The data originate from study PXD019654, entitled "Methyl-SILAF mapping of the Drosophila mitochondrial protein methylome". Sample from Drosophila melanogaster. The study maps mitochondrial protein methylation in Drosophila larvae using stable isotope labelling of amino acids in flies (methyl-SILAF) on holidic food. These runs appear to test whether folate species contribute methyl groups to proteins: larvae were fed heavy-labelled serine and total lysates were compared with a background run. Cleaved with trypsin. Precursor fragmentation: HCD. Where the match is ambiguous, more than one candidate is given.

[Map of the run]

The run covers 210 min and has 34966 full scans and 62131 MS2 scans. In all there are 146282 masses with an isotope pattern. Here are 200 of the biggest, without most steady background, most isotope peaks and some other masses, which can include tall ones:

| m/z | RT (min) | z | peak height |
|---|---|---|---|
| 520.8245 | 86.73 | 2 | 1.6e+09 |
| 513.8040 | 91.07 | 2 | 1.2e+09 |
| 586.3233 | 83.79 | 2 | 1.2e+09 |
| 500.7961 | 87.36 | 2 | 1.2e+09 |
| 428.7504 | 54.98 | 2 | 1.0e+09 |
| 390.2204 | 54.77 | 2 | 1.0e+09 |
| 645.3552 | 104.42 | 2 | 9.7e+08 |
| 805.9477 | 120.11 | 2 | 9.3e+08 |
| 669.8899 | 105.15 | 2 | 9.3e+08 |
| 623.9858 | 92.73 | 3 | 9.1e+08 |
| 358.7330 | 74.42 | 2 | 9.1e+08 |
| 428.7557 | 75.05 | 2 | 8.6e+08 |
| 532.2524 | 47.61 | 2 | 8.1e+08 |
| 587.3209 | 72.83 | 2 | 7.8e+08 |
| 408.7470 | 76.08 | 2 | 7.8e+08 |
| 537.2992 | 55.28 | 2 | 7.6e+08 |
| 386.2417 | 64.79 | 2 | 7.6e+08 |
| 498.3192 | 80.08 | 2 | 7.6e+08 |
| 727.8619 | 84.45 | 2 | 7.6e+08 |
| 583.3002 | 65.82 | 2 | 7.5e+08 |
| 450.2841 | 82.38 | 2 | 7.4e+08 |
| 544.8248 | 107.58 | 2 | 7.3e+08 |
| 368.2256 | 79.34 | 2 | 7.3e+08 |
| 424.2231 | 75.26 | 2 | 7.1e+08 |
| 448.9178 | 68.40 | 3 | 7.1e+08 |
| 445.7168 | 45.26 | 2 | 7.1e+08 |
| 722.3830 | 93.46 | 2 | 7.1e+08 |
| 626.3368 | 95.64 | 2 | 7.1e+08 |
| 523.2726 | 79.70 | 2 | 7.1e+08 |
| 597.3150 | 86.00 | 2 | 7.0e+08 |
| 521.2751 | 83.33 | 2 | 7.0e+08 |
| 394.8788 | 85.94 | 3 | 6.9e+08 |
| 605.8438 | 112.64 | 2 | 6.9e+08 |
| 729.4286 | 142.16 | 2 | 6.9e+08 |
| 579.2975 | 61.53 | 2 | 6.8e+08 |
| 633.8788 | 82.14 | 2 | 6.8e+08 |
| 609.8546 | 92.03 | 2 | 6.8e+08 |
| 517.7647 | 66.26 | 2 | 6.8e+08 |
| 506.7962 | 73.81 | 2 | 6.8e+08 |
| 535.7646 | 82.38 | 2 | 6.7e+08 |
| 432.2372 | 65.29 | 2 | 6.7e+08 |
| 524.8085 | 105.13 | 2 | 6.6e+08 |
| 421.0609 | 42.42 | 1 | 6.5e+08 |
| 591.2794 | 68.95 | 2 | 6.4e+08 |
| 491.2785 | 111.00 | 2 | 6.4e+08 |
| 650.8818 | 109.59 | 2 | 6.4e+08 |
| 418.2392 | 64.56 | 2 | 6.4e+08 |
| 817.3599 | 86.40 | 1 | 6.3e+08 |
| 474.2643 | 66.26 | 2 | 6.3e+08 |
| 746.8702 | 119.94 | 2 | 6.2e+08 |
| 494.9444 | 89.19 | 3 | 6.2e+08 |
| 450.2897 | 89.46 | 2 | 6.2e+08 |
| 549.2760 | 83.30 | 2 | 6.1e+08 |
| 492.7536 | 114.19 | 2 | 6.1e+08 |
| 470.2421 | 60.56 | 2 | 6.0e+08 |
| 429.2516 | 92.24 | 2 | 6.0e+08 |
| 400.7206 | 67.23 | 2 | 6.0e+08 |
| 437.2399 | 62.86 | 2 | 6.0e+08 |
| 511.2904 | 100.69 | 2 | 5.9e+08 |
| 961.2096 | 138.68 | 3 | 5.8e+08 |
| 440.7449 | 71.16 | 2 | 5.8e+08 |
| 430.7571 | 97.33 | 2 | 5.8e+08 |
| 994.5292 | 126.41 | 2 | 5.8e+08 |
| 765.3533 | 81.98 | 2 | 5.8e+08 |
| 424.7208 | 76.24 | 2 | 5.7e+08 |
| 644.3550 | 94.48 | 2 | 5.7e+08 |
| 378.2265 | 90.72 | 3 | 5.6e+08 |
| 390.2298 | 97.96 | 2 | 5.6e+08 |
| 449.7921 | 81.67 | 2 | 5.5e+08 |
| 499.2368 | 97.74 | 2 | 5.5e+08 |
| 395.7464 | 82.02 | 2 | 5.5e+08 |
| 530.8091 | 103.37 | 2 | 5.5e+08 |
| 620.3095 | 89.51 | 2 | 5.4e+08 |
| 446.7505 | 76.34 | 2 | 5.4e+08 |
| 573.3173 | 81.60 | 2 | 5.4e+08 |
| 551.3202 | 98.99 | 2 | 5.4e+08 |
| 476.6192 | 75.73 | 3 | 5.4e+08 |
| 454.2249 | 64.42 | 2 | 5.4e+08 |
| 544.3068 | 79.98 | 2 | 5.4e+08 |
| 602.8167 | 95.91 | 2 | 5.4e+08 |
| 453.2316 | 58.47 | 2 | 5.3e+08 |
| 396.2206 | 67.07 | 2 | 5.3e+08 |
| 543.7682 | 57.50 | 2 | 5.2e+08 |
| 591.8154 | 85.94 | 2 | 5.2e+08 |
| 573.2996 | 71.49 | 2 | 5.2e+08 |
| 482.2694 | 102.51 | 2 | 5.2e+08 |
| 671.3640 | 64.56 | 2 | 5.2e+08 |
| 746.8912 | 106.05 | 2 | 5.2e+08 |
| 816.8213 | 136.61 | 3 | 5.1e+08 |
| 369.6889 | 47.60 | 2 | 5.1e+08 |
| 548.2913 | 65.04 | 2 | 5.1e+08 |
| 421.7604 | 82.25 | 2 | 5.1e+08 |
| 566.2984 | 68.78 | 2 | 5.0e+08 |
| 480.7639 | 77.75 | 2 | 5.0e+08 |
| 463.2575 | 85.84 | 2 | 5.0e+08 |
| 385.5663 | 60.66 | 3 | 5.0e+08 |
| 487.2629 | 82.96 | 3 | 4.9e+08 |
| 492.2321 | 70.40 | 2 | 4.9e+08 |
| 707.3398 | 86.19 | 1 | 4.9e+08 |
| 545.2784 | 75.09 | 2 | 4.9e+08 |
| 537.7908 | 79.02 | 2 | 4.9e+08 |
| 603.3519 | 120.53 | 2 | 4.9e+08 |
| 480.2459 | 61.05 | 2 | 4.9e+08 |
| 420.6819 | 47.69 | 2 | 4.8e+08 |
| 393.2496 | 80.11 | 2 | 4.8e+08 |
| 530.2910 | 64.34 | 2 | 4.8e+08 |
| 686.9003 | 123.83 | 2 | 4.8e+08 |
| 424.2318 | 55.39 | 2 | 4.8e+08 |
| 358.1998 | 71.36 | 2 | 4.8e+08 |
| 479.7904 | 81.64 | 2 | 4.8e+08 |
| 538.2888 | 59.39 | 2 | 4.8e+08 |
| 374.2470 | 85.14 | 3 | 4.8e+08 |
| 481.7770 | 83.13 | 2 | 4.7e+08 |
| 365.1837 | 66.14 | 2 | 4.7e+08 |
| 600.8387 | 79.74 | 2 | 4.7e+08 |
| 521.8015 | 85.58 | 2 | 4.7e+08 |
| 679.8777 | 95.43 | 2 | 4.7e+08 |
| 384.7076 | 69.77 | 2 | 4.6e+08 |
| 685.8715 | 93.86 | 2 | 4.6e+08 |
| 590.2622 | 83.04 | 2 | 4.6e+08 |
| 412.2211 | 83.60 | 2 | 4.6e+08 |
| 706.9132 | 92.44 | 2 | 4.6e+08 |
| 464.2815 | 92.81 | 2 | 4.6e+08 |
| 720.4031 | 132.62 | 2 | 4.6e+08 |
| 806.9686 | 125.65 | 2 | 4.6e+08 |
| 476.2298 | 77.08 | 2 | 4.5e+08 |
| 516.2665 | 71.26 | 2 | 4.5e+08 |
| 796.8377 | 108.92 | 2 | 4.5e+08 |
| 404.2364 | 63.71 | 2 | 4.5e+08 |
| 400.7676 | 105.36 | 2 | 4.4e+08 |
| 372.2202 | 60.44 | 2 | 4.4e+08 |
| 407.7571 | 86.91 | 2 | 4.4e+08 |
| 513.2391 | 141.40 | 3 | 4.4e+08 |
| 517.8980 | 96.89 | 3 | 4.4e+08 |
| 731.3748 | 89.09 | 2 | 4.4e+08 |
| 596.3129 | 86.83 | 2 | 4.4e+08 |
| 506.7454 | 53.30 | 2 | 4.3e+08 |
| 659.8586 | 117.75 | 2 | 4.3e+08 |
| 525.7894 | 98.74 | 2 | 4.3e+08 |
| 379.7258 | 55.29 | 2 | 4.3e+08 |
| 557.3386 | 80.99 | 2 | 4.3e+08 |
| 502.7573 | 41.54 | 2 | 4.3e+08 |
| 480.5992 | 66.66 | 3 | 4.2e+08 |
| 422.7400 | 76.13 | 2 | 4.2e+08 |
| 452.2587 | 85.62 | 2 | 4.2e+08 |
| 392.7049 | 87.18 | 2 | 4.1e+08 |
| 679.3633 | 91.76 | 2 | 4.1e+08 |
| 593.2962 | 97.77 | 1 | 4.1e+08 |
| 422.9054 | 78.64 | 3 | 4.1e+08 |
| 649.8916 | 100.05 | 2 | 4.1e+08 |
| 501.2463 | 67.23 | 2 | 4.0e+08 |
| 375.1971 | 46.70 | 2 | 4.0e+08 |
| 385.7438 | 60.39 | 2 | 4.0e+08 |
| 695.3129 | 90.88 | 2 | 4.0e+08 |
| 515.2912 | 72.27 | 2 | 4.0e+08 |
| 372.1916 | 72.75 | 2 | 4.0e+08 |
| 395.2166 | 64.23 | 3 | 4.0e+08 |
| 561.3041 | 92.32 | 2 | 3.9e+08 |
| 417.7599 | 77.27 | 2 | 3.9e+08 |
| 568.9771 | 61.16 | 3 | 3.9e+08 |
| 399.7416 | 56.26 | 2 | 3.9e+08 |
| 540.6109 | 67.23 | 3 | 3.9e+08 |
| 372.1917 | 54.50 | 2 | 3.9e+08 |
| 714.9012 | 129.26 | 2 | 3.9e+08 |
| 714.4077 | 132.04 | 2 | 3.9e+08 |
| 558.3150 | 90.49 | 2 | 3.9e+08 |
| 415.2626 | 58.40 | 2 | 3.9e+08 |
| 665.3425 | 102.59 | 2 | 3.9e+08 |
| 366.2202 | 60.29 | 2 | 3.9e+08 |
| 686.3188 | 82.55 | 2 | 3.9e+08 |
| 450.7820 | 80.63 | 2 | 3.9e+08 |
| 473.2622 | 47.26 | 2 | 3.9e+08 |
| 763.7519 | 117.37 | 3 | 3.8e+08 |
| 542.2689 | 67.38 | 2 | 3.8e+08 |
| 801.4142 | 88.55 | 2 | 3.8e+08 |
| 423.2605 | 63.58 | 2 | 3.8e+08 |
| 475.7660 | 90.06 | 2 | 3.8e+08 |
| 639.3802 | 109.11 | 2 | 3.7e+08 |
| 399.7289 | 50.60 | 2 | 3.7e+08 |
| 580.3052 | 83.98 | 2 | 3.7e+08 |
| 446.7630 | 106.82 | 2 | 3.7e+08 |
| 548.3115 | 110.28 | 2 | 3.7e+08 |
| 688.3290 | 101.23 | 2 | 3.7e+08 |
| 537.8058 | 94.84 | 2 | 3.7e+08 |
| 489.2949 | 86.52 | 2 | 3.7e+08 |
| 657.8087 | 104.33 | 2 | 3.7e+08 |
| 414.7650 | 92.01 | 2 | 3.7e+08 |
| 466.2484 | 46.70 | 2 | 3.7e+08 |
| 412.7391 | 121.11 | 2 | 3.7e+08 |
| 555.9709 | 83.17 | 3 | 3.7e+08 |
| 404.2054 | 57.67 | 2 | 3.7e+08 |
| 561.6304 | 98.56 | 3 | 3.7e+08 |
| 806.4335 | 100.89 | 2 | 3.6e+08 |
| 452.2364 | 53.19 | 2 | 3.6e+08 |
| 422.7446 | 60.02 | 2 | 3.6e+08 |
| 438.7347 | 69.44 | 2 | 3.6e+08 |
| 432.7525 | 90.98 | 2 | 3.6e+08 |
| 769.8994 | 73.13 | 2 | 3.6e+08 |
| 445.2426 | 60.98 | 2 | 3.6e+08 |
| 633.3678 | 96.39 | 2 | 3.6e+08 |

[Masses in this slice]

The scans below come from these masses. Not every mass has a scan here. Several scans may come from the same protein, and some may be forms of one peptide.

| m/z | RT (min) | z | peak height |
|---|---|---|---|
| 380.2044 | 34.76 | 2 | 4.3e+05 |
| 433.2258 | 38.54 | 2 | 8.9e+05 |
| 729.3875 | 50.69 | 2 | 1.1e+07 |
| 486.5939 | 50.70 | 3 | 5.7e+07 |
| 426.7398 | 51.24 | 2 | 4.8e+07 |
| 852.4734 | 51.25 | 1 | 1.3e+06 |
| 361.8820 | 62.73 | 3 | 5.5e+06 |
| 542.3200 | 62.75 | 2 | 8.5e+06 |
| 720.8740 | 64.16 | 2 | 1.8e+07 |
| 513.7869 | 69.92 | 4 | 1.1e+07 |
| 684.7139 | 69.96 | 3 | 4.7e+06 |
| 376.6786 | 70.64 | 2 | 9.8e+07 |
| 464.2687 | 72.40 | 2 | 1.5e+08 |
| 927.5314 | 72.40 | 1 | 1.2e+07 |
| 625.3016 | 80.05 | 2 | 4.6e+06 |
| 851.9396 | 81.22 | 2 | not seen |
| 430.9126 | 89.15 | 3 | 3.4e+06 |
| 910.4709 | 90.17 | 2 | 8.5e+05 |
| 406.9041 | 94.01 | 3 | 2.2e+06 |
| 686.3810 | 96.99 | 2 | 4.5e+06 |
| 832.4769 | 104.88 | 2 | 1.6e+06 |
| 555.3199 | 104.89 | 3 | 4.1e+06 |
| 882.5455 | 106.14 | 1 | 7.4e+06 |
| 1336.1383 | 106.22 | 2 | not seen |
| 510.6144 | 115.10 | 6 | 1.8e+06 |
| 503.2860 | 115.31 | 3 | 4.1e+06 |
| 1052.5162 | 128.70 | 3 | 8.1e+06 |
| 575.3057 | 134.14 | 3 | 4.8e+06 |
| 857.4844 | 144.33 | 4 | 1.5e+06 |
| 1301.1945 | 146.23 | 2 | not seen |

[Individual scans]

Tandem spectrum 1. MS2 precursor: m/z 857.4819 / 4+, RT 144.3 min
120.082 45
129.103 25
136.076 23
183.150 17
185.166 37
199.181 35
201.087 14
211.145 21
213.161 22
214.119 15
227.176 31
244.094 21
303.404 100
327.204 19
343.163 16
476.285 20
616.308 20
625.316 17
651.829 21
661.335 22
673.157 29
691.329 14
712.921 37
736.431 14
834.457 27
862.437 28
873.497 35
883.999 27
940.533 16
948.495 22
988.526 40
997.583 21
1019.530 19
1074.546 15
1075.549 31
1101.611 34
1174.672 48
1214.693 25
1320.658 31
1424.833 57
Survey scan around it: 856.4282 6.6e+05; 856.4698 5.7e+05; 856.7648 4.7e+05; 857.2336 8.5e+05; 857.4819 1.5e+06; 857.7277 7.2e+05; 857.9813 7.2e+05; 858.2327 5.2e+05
Suggested sequence: LVEQHNLNAETAIILVNEPILLDHFLSITR selected as M+1 (high, 99%)
Protein: Glutamyl-tRNA(Gln) amidotransferase subunit B, mitochondrial (GatB, Q9VCD0)
Peak identities:
* 120.082 = immonium F
* 183.150 = internal-PI-CO
* 185.166 = a2
* 199.181 = internal-II-CO
* 201.087 = internal-AE
* 211.145 = internal-PI
* 213.161 = b2
* 214.119 = internal-VN
* 227.176 = internal-II
* 244.094 = internal-NE
* 327.204 = internal-LVN
* 343.163 = internal-VNE
* 476.285 = y4
* 616.308 = b11-H2O 2+
* 625.316 = b11 2+
* 651.829 = b12-H2O 2+
* 712.921 = y12 2+
* 834.457 = b7
* 873.497 = y7
* 883.999 = y15 2+
* 940.533 = y16 2+
* 948.495 = b8
* 988.526 = y8
* 1019.530 = b9
* 1101.611 = y9
* 1214.693 = y10
* 1320.658 = b12
* 1424.833 = y12

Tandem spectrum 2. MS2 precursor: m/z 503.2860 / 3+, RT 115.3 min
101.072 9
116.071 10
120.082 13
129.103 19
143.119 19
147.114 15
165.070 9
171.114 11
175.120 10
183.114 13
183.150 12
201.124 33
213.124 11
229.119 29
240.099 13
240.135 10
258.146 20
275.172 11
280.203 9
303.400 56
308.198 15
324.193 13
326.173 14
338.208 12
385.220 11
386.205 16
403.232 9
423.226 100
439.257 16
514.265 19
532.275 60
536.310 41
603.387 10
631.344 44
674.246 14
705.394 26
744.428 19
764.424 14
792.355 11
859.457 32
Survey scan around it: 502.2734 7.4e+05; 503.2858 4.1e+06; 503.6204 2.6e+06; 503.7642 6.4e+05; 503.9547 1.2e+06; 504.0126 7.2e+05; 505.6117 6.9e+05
Suggested sequence: EVLPPIDLVEQQK (high, 99%)
Protein: NADH dehydrogenase [ubiquinone] 1 alpha subcomplex subunit 7 (ND-B14.5A, O97418)
Peak identities:
* 101.072 = immonium Q
* 129.103 = y1-H2O
* 147.114 = y1
* 201.124 = a2
* 229.119 = b2
* 258.146 = y2-NH3
* 275.172 = y2
* 308.198 = internal-LPP
* 324.193 = b3-H2O
* 326.173 = internal-PID
* 385.220 = y3-H2O
* 386.205 = y3-NH3
* 403.232 = y3
* 423.226 = internal-PPID
* 439.257 = b4
* 514.265 = y4-H2O
* 532.275 = y4
* 536.310 = b5
* 631.344 = y5
* 744.428 = y6
* 764.424 = b7
* 859.457 = y7

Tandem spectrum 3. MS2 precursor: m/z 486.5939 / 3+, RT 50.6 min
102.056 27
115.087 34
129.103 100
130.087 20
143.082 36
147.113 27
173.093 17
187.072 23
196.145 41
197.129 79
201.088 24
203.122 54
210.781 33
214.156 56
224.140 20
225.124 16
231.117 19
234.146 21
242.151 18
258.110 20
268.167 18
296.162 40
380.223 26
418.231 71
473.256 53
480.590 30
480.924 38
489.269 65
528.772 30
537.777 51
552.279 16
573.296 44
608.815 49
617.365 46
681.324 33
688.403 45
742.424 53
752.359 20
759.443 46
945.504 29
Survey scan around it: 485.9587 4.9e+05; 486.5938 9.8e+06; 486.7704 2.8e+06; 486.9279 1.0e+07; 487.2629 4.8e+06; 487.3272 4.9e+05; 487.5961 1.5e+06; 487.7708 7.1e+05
Suggested sequence: QLAAEGEAAKAPSSK (high, 99%)
Protein: NADH dehydrogenase [ubiquinone] 1 alpha subcomplex subunit 7 (ND-B14.5A, O97418)
Peak identities:
* 102.056 = immonium E
* 115.087 = internal-AA-CO
* 129.103 = y1-H2O
* 130.087 = y1-NH3
* 143.082 = internal-AA
* 147.113 = y1
* 173.093 = internal-AE-CO
* 187.072 = internal-EG
* 201.088 = internal-AE
* 214.156 = a2
* 224.140 = b2-H2O
* 225.124 = b2-NH3
* 234.146 = y2
* 242.151 = b2
* 258.110 = internal-AEG
* 296.162 = b3-NH3
* 380.223 = y8 2+
* 418.231 = y4
* 473.256 = y10 2+
* 480.590 = prec-H2O 3+
* 480.924 = prec-H2O 3+ isotope
* 489.269 = y5
* 528.772 = y11-H2O 2+
* 537.777 = y11 2+
* 552.279 = b6-H2O
* 573.296 = y12 2+
* 608.815 = y13 2+
* 617.365 = y6
* 681.324 = b7-H2O
* 688.403 = y7
* 752.359 = b8-H2O
* 759.443 = y8
* 945.504 = y10

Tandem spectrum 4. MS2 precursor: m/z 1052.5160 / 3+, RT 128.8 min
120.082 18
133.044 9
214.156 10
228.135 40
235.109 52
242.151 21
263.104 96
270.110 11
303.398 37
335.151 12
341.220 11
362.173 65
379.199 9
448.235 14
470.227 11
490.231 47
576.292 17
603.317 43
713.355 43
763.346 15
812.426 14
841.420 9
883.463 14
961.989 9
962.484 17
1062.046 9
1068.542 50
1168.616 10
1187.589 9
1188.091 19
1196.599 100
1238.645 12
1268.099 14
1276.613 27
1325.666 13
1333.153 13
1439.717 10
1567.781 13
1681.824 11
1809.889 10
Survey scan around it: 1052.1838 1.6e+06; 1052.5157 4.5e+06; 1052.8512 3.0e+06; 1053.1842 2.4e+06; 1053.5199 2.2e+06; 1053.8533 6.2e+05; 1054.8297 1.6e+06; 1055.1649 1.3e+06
Suggested sequence: no reliable match

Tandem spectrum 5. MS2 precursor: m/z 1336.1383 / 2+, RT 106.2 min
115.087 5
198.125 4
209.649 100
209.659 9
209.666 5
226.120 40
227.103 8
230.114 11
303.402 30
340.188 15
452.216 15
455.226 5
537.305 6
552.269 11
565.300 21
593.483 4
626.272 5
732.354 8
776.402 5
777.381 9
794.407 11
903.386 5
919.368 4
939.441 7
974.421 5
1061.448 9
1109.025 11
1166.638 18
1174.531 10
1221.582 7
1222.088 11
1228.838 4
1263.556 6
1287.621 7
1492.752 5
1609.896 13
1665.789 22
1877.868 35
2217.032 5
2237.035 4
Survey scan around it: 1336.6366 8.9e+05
Suggested sequence: TQPQPEIPDGPSHLLSANYYC[Carbamidomethyl]QR (high, 99%)
Protein: NADH dehydrogenase [ubiquinone] 1 alpha subcomplex subunit 7 (ND-B14.5A, O97418)
Peak identities:
* 230.114 = b2
* 340.188 = internal-PEI
* 452.216 = internal-PQPE
* 455.226 = b4
* 552.269 = internal-PEIPD
* 565.300 = internal-PQPEI
* 626.272 = y4
* 776.402 = b7-H2O
* 777.381 = b7-NH3
* 794.407 = b7
* 903.386 = y6
* 939.441 = y16 2+
* 974.421 = y7
* 1061.448 = y8
* 1109.025 = y19 2+
* 1174.531 = y9
* 1221.582 = y21 2+
* 1222.088 = y21 2+ isotope
* 1287.621 = y10
* 1665.789 = y14
* 1877.868 = y16
* 2217.032 = y19

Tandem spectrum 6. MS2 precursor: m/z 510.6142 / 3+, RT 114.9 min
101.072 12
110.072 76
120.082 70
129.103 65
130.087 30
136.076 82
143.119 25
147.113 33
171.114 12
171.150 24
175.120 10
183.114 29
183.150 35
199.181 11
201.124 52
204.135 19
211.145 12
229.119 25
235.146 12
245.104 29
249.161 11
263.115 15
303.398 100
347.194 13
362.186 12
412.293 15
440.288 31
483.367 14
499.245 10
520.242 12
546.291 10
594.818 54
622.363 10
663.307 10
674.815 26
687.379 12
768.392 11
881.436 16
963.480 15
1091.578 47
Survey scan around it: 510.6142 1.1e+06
Suggested sequence: EVLPPIDLVEQQK + a sodium ion in place of a proton (+21.982 Da) (site open) (low, 40%)
Protein: NADH dehydrogenase [ubiquinone] 1 alpha subcomplex subunit 7 (ND-B14.5A, O97418), if the peptide is right
Peak identities:
* 101.072 = immonium Q
* 129.103 = y1-H2O
* 130.087 = y1-NH3
* 147.113 = y1
* 201.124 = a2
* 229.119 = b2
* 546.291 = y9 2+
* 594.818 = y10 2+
* 881.436 = y7
* 1091.578 = y9

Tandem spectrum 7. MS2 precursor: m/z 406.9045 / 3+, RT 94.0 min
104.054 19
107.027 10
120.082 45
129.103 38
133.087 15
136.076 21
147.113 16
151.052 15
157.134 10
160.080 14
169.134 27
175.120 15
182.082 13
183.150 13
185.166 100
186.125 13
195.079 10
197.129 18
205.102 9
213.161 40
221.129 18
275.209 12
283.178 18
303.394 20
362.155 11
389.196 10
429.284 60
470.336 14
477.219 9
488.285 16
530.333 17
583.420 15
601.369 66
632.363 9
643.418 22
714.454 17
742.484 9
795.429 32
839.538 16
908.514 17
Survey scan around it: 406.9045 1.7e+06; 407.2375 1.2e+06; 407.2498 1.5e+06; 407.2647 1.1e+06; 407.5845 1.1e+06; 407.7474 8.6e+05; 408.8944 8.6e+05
Suggested sequence: MTFPVITPGKK (high, 99%)
Protein: Glutamyl-tRNA(Gln) amidotransferase subunit B, mitochondrial (GatB, Q9VCD0)
Peak identities:
* 104.054 = immonium M
* 120.082 = immonium F
* 129.103 = y1-H2O
* 147.113 = y1
* 205.102 = a2
* 275.209 = y2
* 283.178 = internal-PGK
* 362.155 = b3-H2O
* 429.284 = y4
* 477.219 = b4
* 530.333 = y5
* 643.418 = y6
* 742.484 = y7
* 839.538 = y8

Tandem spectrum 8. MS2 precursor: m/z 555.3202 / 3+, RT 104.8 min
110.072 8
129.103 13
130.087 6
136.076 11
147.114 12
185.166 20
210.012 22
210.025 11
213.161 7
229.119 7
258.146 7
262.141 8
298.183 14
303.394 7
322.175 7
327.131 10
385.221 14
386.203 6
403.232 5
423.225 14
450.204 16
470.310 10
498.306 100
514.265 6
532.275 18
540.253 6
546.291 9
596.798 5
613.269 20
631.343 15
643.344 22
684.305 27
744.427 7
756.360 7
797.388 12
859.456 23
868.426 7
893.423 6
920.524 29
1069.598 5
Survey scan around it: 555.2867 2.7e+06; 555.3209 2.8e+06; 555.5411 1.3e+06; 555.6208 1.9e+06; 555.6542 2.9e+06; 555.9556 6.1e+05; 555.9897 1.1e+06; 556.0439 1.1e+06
Relative to scan 2, the neutral mass is about 156.10 Da heavier. Shared peaks include scan 2's y1, y3, y4, y5, y6 and y7. Moved by the same mass: scan 2's b2 to 385.221 (b3 here), b7 to 920.524 (b8 here).
Suggested sequence: REVLPPIDLVEQQK (high, 99%)
Protein: NADH dehydrogenase [ubiquinone] 1 alpha subcomplex subunit 7 (ND-B14.5A, O97418)
Peak identities:
* 129.103 = y1-H2O
* 130.087 = y1-NH3
* 147.114 = y1
* 229.119 = internal-EV
* 258.146 = y2-NH3
* 298.183 = b5 2+
* 385.221 = b3
* 386.203 = y3-NH3
* 403.232 = y3
* 423.225 = internal-PPID
* 470.310 = a4
* 498.306 = b4
* 514.265 = y4-H2O
* 532.275 = y4
* 631.343 = y5
* 744.427 = y6
* 859.456 = y7
* 920.524 = b8
* 1069.598 = y9
Another precursor seems to contribute: VINEPTAAALAYGMDK/3 at m/z 555.29, with b2 213.161, y2 262.141, y4 450.204, y5 613.269, y6 684.305, y7 797.388, y8 868.426

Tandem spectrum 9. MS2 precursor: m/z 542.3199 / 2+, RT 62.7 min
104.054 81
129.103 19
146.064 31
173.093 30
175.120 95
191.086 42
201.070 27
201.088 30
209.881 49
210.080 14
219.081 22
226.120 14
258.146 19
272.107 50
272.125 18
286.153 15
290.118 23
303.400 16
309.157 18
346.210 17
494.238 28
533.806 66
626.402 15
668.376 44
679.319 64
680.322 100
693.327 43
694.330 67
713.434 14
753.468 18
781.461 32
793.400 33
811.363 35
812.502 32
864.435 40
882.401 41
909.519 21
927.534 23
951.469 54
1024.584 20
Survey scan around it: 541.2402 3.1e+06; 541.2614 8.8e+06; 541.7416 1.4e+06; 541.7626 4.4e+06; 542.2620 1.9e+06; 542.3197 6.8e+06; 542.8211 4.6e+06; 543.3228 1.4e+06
Suggested sequence: RDVSPLIQR (high, 99%)
Protein: NADH dehydrogenase [ubiquinone] 1 alpha subcomplex subunit 7 (ND-B14.5A, O97418)
Peak identities:
* 175.120 = y1
* 286.153 = y2-NH3
* 533.806 = prec-NH3 2+
* 626.402 = y5
* 668.376 = b6
* 713.434 = y6
* 753.468 = a7
* 781.461 = b7
* 812.502 = y7
* 909.519 = b8
* 927.534 = y8

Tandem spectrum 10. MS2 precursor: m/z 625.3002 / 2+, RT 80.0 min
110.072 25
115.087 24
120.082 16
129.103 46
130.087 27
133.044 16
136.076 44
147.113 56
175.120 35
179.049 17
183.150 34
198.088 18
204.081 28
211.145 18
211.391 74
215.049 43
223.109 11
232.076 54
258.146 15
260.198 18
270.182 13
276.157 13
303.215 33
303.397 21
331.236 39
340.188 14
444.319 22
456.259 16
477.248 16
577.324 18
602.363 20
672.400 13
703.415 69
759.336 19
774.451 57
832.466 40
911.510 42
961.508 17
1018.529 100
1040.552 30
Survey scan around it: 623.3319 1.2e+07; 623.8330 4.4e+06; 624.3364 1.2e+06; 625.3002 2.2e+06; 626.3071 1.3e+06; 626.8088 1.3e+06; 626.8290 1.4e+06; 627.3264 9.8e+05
Suggested sequence: AC[Carbamidomethyl]GEEC[Carbamidomethyl]VIAIK (high, 99%)
Protein: Eukaryotic translation initiation factor 5A (eEF5, Q9GU68)
Peak identities:
* 129.103 = y1-H2O
* 130.087 = y1-NH3
* 133.044 = immonium C(cam)
* 147.113 = y1
* 204.081 = a2
* 232.076 = b2
* 260.198 = y2
* 331.236 = y3
* 444.319 = y4
* 703.415 = y6
* 832.466 = y7
* 961.508 = y8
* 1018.529 = y9

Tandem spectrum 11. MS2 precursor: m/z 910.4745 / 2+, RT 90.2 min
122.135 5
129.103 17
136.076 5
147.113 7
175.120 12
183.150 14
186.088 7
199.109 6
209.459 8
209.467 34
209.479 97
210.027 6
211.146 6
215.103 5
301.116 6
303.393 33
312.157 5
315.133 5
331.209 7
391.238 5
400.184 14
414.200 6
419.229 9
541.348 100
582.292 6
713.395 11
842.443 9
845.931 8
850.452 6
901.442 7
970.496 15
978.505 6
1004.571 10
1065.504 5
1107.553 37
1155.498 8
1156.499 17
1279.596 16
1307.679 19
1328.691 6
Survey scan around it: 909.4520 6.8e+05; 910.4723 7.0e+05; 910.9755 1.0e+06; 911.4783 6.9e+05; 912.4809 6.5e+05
Suggested sequence: VDANISIHQEGDPLGVR (high, 99%)
Protein: Glutamyl-tRNA(Gln) amidotransferase subunit B, mitochondrial (GatB, Q9VCD0)
Peak identities:
* 175.120 = y1
* 183.150 = internal-PL-CO
* 186.088 = internal-AN
* 211.146 = internal-PL
* 215.103 = b2
* 301.116 = internal-DAN
* 315.133 = internal-QEG
* 331.209 = y3
* 400.184 = b4
* 414.200 = internal-DANI
* 541.348 = y5
* 582.292 = b6-H2O
* 713.395 = b7
* 842.443 = y8
* 850.452 = b8
* 970.496 = y9
* 978.505 = b9
* 1107.553 = b10
* 1279.596 = b12
* 1307.679 = y12

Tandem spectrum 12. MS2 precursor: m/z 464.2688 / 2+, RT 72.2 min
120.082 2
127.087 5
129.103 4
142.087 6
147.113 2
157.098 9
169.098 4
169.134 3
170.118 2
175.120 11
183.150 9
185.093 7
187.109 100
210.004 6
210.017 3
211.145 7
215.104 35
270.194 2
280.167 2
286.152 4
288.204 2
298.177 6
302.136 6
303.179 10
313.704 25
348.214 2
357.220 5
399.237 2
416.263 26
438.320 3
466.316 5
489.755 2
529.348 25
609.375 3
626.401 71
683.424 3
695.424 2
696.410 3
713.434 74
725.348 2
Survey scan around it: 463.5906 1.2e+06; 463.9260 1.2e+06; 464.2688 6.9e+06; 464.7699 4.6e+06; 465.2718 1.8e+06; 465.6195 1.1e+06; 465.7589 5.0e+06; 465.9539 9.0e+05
Relative to scan 9, this peptide measures about 156.10 Da lighter. The peaks in common include scan 9's y1, y5 and y6.
Suggested sequence: DVSPLIQR (high, 99%)
Protein: NADH dehydrogenase [ubiquinone] 1 alpha subcomplex subunit 7 (ND-B14.5A, O97418)
Peak identities:
* 157.098 = internal-SP-CO
* 175.120 = y1
* 183.150 = internal-PL-CO
* 185.093 = internal-SP
* 187.109 = a2
* 211.145 = internal-PL
* 215.104 = b2
* 280.167 = internal-SPL-H2O
* 286.152 = y2-NH3
* 298.177 = internal-SPL
* 302.136 = b3
* 303.179 = y2
* 313.704 = y5 2+
* 348.214 = y6-H2O 2+
* 357.220 = y6 2+
* 399.237 = y3-NH3
* 416.263 = y3
* 529.348 = y4
* 609.375 = y5-NH3
* 626.401 = y5
* 695.424 = y6-H2O
* 696.410 = y6-NH3
* 713.434 = y6

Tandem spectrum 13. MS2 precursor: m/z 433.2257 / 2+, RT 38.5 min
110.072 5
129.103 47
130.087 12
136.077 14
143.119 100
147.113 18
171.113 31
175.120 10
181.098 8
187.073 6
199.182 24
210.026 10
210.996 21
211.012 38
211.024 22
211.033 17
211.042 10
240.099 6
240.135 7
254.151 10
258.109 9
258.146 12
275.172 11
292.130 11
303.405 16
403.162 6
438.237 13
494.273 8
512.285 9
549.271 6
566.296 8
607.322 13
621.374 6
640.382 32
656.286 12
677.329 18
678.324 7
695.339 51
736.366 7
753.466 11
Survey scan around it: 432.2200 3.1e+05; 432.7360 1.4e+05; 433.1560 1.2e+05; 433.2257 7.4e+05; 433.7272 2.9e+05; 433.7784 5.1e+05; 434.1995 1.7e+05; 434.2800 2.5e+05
Suggested sequence: AVEQYQK (high, 99%)
Protein: Glutamyl-tRNA(Gln) amidotransferase subunit B, mitochondrial (GatB, Q9VCD0)
Peak identities:
* 129.103 = y1-H2O
* 130.087 = y1-NH3
* 136.077 = immonium Y
* 143.119 = a2
* 147.113 = y1
* 171.113 = b2
* 240.099 = internal-EQ-H2O
* 258.109 = internal-EQ
* 258.146 = y2-NH3
* 275.172 = y2
* 292.130 = internal-QY
* 438.237 = y3
* 549.271 = y4-NH3
* 566.296 = y4
* 677.329 = y5-H2O
* 695.339 = y5

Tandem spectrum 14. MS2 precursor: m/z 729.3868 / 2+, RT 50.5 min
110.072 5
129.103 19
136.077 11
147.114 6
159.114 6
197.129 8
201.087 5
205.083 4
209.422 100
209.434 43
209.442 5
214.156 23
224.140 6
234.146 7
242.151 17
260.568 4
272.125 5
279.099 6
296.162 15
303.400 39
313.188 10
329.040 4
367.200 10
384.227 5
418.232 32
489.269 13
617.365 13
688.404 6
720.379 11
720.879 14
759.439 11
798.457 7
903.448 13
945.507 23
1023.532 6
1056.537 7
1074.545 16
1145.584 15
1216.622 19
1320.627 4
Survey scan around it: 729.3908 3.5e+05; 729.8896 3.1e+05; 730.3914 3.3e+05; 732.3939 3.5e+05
The same neutral mass as scan 3, at another charge and at about the same time. The peaks in common include that scan's y1, y2, y4, y5, y6, y7, y8 and y10.
Suggested sequence: QLAAEGEAAKAPSSK (high, 99%)
Protein: NADH dehydrogenase [ubiquinone] 1 alpha subcomplex subunit 7 (ND-B14.5A, O97418)
Peak identities:
* 129.103 = y1-H2O
* 147.114 = y1
* 201.087 = internal-AE
* 214.156 = a2
* 224.140 = b2-H2O
* 234.146 = y2
* 242.151 = b2
* 272.125 = internal-AAE
* 296.162 = b3-NH3
* 313.188 = b3
* 367.200 = b4-NH3
* 384.227 = b4
* 418.232 = y4
* 489.269 = y5
* 617.365 = y6
* 688.404 = y7
* 720.379 = prec-H2O 2+
* 720.879 = prec-NH3 2+
* 759.439 = y8
* 945.507 = y10
* 1056.537 = y11-H2O
* 1074.545 = y11
* 1145.584 = y12
* 1216.622 = y13

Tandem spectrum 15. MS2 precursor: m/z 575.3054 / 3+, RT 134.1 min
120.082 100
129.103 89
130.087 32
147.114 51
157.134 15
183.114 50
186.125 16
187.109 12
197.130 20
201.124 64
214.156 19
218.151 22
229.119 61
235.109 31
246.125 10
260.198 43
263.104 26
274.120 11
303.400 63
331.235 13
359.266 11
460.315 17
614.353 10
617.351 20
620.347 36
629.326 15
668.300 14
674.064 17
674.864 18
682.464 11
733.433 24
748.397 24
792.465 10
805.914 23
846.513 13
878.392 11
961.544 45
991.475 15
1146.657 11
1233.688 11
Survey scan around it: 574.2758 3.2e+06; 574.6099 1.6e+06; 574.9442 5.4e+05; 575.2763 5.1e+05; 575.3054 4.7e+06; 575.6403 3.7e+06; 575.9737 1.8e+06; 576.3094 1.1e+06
Suggested sequence: LDFDSGKDLLC[Carbamidomethyl]TVLK (high, 99%)
Protein: Eukaryotic translation initiation factor 5A (eEF5, Q9GU68)
Peak identities:
* 120.082 = immonium F
* 129.103 = y1-H2O
* 130.087 = y1-NH3
* 147.114 = y1
* 186.125 = internal-GK
* 201.124 = a2
* 229.119 = b2
* 235.109 = internal-DF-CO
* 260.198 = y2
* 263.104 = internal-DF
* 359.266 = y3
* 460.315 = y4
* 617.351 = y11 2+
* 620.347 = y5
* 674.864 = y12 2+
* 733.433 = y6
* 748.397 = y13 2+
* 805.914 = y14 2+
* 846.513 = y7
* 878.392 = b8
* 961.544 = y8
* 991.475 = b9
* 1146.657 = y10
* 1233.688 = y11

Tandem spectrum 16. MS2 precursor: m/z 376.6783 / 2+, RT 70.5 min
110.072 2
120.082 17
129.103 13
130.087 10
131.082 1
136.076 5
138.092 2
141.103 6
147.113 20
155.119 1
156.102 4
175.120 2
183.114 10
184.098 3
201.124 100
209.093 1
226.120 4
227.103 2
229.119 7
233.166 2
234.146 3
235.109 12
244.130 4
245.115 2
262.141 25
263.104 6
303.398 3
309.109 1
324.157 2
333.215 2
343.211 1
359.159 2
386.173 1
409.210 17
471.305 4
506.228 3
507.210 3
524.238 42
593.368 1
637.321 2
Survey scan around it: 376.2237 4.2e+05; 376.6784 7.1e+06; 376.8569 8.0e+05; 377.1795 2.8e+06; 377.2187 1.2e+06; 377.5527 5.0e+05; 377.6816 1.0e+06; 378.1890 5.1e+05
Suggested sequence: unknown

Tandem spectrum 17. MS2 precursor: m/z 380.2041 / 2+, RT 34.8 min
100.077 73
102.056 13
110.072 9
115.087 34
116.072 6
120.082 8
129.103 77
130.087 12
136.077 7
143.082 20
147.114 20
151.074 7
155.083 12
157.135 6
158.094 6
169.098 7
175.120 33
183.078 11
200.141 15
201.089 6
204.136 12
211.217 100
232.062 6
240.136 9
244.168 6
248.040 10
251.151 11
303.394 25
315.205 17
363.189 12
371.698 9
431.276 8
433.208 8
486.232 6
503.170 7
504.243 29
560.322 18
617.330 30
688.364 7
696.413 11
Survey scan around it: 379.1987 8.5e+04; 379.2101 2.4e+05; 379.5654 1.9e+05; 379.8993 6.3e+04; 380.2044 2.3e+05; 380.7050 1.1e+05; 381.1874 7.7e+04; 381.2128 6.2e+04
Suggested sequence: AALANDGK (fairly high, 95%)
Protein: Glutamyl-tRNA(Gln) amidotransferase subunit B, mitochondrial (GatB, Q9VCD0)
Peak identities:
* 115.087 = a2
* 129.103 = y1-H2O
* 130.087 = y1-NH3
* 143.082 = b2
* 147.114 = y1
* 204.136 = y2
* 433.208 = y4
* 486.232 = y5-H2O
* 504.243 = y5
* 617.330 = y6
* 688.364 = y7

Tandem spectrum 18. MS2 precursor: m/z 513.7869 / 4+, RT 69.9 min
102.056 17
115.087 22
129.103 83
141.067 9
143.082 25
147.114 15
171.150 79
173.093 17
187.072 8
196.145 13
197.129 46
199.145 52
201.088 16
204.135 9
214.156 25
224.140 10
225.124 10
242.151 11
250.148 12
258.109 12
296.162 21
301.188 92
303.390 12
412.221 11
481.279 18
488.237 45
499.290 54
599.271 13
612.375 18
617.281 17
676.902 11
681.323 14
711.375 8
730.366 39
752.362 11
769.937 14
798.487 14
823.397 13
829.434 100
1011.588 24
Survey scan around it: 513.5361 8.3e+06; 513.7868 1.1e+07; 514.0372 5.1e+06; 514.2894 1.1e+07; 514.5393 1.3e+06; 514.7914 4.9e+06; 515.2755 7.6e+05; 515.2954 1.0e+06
Suggested sequence: QLAAEGEAAKAPSSKLPTPGK selected as M+1 (fairly high, 90%)
Protein: NADH dehydrogenase [ubiquinone] 1 alpha subcomplex subunit 7 (ND-B14.5A, O97418)
Peak identities:
* 102.056 = immonium E
* 129.103 = y1-H2O
* 147.114 = y1
* 204.135 = y2
* 214.156 = a2
* 224.140 = b2-H2O
* 225.124 = b2-NH3
* 242.151 = b2
* 250.148 = y5 2+
* 258.109 = internal-AEG
* 296.162 = b3-NH3
* 301.188 = y3
* 481.279 = y5-H2O
* 499.290 = y5
* 612.375 = y6
* 676.902 = y14 2+
* 681.323 = b7-H2O
* 711.375 = b15-H2O 2+
* 752.362 = b8-H2O
* 769.937 = y16 2+
* 823.397 = b9-H2O
* 1011.588 = y10

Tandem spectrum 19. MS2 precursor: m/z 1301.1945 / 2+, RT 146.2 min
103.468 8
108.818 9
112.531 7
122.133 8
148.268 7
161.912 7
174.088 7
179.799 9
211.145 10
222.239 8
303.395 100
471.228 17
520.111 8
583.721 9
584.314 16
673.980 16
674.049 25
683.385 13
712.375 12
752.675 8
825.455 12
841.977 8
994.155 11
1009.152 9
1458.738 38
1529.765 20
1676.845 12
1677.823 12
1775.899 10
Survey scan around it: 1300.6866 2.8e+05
Suggested sequence: AGLPLMELVFAPDLETGEEAASLVK selected as M+1 (low, 60%)
Protein: Glutamyl-tRNA(Gln) amidotransferase subunit B, mitochondrial (GatB, Q9VCD0), if the peptide is right
Peak identities:
* 471.228 = internal-PLME
* 584.314 = internal-PLMEL
* 683.385 = internal-PLMELV
* 712.375 = b7
* 825.455 = b8
* 1458.738 = y14
* 1529.765 = y15
* 1676.845 = y16
* 1775.899 = y17

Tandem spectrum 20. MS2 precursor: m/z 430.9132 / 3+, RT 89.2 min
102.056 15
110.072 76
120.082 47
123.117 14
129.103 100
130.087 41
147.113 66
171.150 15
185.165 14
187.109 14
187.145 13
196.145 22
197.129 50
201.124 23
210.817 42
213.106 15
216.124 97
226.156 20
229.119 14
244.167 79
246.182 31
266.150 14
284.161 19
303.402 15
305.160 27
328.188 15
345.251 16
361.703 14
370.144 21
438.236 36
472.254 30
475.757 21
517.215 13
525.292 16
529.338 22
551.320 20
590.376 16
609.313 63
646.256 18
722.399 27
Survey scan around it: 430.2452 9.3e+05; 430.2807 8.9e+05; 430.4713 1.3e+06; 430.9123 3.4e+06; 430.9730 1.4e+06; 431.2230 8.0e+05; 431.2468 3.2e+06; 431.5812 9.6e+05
Suggested sequence: QLVDLLHNNPK (high, 99%)
Protein: Glutamyl-tRNA(Gln) amidotransferase subunit B, mitochondrial (GatB, Q9VCD0)
Peak identities:
* 110.072 = immonium H
* 129.103 = y1-H2O
* 130.087 = y1-NH3
* 147.113 = y1
* 201.124 = internal-DL-CO
* 226.156 = y2-H2O
* 229.119 = internal-DL
* 244.167 = y2
* 305.160 = y5 2+
* 328.188 = internal-LVD
* 361.703 = y6 2+
* 438.236 = b4-H2O
* 472.254 = y4
* 475.757 = y8 2+
* 525.292 = y9 2+
* 551.320 = b5-H2O
* 609.313 = y5
* 722.399 = y6

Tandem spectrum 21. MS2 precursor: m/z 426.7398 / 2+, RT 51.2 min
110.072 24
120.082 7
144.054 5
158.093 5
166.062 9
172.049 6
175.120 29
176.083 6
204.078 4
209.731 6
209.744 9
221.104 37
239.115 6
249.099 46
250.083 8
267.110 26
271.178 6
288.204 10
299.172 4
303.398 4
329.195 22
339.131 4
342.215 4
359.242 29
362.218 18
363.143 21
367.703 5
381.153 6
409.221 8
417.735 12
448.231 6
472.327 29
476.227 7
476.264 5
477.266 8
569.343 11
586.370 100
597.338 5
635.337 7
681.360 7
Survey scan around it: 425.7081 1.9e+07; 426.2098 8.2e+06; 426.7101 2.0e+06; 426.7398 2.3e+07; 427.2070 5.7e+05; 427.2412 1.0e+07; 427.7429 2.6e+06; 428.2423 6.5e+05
Suggested sequence: EHNLALR (high, 99%)
Protein: NADH dehydrogenase [ubiquinone] 1 alpha subcomplex subunit 7 (ND-B14.5A, O97418)
Peak identities:
* 110.072 = immonium H
* 158.093 = y1-NH3
* 175.120 = y1
* 239.115 = a2
* 249.099 = b2-H2O
* 267.110 = b2
* 271.178 = y2-NH3
* 288.204 = y2
* 299.172 = internal-NLA
* 342.215 = y3-NH3
* 359.242 = y3
* 362.218 = y6 2+
* 363.143 = b3-H2O
* 381.153 = b3
* 417.735 = prec-H2O 2+
* 472.327 = y4
* 476.227 = b4-H2O
* 569.343 = y5-NH3
* 586.370 = y5

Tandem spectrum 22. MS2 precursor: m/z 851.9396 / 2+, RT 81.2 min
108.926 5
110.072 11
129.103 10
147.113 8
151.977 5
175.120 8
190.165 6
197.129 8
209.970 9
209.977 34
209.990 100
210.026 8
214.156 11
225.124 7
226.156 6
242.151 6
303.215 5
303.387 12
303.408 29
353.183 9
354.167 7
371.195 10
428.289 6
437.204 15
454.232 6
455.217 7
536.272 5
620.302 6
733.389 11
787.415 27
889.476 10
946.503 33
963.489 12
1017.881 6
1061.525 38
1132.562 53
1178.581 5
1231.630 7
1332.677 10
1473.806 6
Suggested sequence: QLETVAN[Deamidated]GGVITNETR (high, 99%)
Protein: Glutamyl-tRNA(Gln) amidotransferase subunit B, mitochondrial (GatB, Q9VCD0)
Peak identities:
* 175.120 = y1
* 214.156 = a2
* 225.124 = b2-NH3
* 242.151 = b2
* 353.183 = b3-H2O
* 354.167 = b3-NH3
* 371.195 = b3
* 454.232 = b4-H2O
* 455.217 = b4-NH3
* 620.302 = y5
* 733.389 = y6
* 889.476 = y8
* 946.503 = y9
* 1061.525 = y10
* 1132.562 = y11
* 1231.630 = y12
* 1332.677 = y13

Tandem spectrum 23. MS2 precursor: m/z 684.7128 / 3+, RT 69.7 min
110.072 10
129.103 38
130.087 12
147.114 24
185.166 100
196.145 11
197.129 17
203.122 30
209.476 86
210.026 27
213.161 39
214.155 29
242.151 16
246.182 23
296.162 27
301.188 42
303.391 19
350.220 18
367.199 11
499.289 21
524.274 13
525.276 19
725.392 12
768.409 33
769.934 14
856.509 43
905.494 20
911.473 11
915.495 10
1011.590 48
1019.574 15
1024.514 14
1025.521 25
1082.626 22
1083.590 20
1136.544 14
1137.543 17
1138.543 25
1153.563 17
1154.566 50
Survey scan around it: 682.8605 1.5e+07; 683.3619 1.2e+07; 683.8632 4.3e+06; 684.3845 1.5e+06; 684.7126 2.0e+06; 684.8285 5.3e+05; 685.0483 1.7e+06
Suggested sequence: QLAAEGEAAKAPSSKLPTPGK selected as M+1 (fairly high, 90%)
Protein: NADH dehydrogenase [ubiquinone] 1 alpha subcomplex subunit 7 (ND-B14.5A, O97418)
Peak identities:
* 129.103 = y1-H2O
* 130.087 = y1-NH3
* 147.114 = y1
* 214.155 = a2
* 242.151 = b2
* 296.162 = b3-NH3
* 301.188 = y3
* 367.199 = b4-NH3
* 499.289 = y5
* 768.409 = b16-NH3 2+
* 769.934 = y16 2+
* 905.494 = y19 2+
* 915.495 = b19-H2O 2+
* 1011.590 = y10
* 1082.626 = y11

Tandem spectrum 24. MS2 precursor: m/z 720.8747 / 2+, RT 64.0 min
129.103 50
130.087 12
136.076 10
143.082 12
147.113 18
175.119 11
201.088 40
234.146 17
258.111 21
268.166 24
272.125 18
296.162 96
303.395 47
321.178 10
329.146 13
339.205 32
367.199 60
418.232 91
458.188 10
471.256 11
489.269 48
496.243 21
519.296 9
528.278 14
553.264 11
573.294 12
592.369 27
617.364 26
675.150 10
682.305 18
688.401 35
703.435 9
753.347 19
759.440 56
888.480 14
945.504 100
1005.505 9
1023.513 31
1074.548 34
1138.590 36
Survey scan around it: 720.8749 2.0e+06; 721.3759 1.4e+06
Relative to scan 14, this peptide measures about 17.02 Da lighter. Shared peaks include scan 14's y2, y4, y5, y6, y7, y8, y10 and y11. Shifted by that mass: scan 14's b3 to 296.162, b4 to 367.199.
Suggested sequence: [Gln->pyro-Glu]-QLAAEGEAAKAPSSK (high, 99%)
Protein: NADH dehydrogenase [ubiquinone] 1 alpha subcomplex subunit 7 (ND-B14.5A, O97418)
Peak identities:
* 129.103 = y1-H2O
* 130.087 = y1-NH3
* 143.082 = internal-AA
* 147.113 = y1
* 201.088 = internal-AE
* 234.146 = y2
* 258.111 = internal-AEG
* 268.166 = a3
* 272.125 = internal-AAE
* 296.162 = b3
* 321.178 = y3
* 329.146 = internal-AAEG
* 339.205 = a4
* 367.199 = b4
* 418.232 = y4
* 471.256 = y5-H2O
* 489.269 = y5
* 496.243 = b5
* 553.264 = b6
* 573.294 = y12 2+
* 617.364 = y6
* 682.305 = b7
* 688.401 = y7
* 753.347 = b8
* 759.440 = y8
* 888.480 = y9
* 945.504 = y10
* 1005.505 = b11-H2O
* 1023.513 = b11
* 1074.548 = y11

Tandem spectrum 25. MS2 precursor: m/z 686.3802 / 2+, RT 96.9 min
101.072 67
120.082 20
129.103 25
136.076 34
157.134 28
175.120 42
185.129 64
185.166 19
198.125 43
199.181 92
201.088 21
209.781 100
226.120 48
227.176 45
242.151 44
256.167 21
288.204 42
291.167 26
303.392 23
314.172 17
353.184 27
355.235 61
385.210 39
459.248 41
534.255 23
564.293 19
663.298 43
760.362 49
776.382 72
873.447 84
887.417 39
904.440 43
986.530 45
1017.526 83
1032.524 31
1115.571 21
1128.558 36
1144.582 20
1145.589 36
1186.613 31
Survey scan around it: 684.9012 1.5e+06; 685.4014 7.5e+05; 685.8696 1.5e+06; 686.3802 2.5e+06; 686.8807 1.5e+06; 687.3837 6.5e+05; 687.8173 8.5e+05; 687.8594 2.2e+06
Suggested sequence: LLQLQLEQDSGK (high, 99%)
Protein: Glutamyl-tRNA(Gln) amidotransferase subunit B, mitochondrial (GatB, Q9VCD0)
Peak identities:
* 101.072 = immonium Q
* 129.103 = y1-H2O
* 199.181 = a2
* 227.176 = b2
* 291.167 = y3
* 355.235 = b3
* 534.255 = y5
* 564.293 = y10-H2O 2+
* 663.298 = y6
* 776.382 = y7
* 887.417 = y8-NH3
* 904.440 = y8
* 1017.526 = y9
* 1128.558 = y10-NH3
* 1145.589 = y10

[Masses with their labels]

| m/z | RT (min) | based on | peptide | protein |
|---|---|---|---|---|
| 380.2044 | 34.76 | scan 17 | AALANDGK | GatB |
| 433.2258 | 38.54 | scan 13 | AVEQYQK | GatB |
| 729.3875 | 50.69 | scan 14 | QLAAEGEAAKAPSSK | ND-B14.5A |
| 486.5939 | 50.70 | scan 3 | QLAAEGEAAKAPSSK | ND-B14.5A |
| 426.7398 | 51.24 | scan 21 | EHNLALR | ND-B14.5A |
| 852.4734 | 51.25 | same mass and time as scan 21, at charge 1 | EHNLALR | ND-B14.5A |
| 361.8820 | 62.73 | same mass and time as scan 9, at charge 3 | RDVSPLIQR | ND-B14.5A |
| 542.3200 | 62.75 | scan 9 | RDVSPLIQR | ND-B14.5A |
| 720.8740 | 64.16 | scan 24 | [Gln->pyro-Glu]-QLAAEGEAAKAPSSK | ND-B14.5A |
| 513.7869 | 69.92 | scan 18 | QLAAEGEAAKAPSSKLPTPGK selected as M+1 | ND-B14.5A |
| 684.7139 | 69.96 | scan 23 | QLAAEGEAAKAPSSKLPTPGK selected as M+1 | ND-B14.5A |
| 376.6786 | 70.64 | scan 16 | no label | - |
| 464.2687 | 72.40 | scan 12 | DVSPLIQR | ND-B14.5A |
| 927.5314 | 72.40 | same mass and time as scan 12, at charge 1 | DVSPLIQR | ND-B14.5A |
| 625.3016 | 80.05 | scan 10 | AC[Carbamidomethyl]GEEC[Carbamidomethyl]VIAIK | eEF5 |
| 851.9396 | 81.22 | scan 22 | QLETVAN[Deamidated]GGVITNETR | GatB |
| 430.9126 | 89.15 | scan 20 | QLVDLLHNNPK | GatB |
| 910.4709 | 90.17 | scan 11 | VDANISIHQEGDPLGVR | GatB |
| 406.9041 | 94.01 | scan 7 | MTFPVITPGKK | GatB |
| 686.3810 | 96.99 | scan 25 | LLQLQLEQDSGK | GatB |
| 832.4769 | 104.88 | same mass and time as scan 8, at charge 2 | REVLPPIDLVEQQK | ND-B14.5A |
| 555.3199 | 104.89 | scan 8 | REVLPPIDLVEQQK | ND-B14.5A |
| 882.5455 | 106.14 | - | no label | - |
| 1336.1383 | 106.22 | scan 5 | TQPQPEIPDGPSHLLSANYYC[Carbamidomethyl]QR | ND-B14.5A |
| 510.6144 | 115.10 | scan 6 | EVLPPIDLVEQQK and a sodium ion in place of a proton (+21.982 Da), position not fixed by the fragments (only a guess) | ND-B14.5A, if the peptide is right |
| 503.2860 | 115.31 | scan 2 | EVLPPIDLVEQQK | ND-B14.5A |
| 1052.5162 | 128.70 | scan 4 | no label | - |
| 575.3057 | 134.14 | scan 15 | LDFDSGKDLLC[Carbamidomethyl]TVLK | eEF5 |
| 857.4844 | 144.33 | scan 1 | LVEQHNLNAETAIILVNEPILLDHFLSITR selected as M+1 | GatB |
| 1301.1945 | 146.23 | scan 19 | AGLPLMELVFAPDLETGEEAASLVK selected as M+1 (uncertain) | GatB, if the peptide is right |

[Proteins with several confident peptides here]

- Scans 1, 7, 11, 13, 17, 20, 22 and 25: 8 peptides of Glutamyl-tRNA(Gln) amidotransferase subunit B, mitochondrial (GatB, Q9VCD0). These scans cover residues 117-135, 143-154, 218-234, 257-272, 339-368, 426-436 and 471-477 of its 516 residues. Scan 19 may belong here too.
- Scans 2, 3, 5, 8, 9, 12, 14, 18, 21, 23 and 24: 8 peptides of NADH dehydrogenase [ubiquinone] 1 alpha subcomplex subunit 7 (ND-B14.5A, O97418). These scans cover residues 6-14, 23-29, 38-60 and 64-98 of its 103 residues. Scan 6 may belong here too.
- Scans 10 and 15: 2 peptides of Eukaryotic translation initiation factor 5A (eEF5, Q9GU68). These scans cover residues 127-152 of its 159 residues.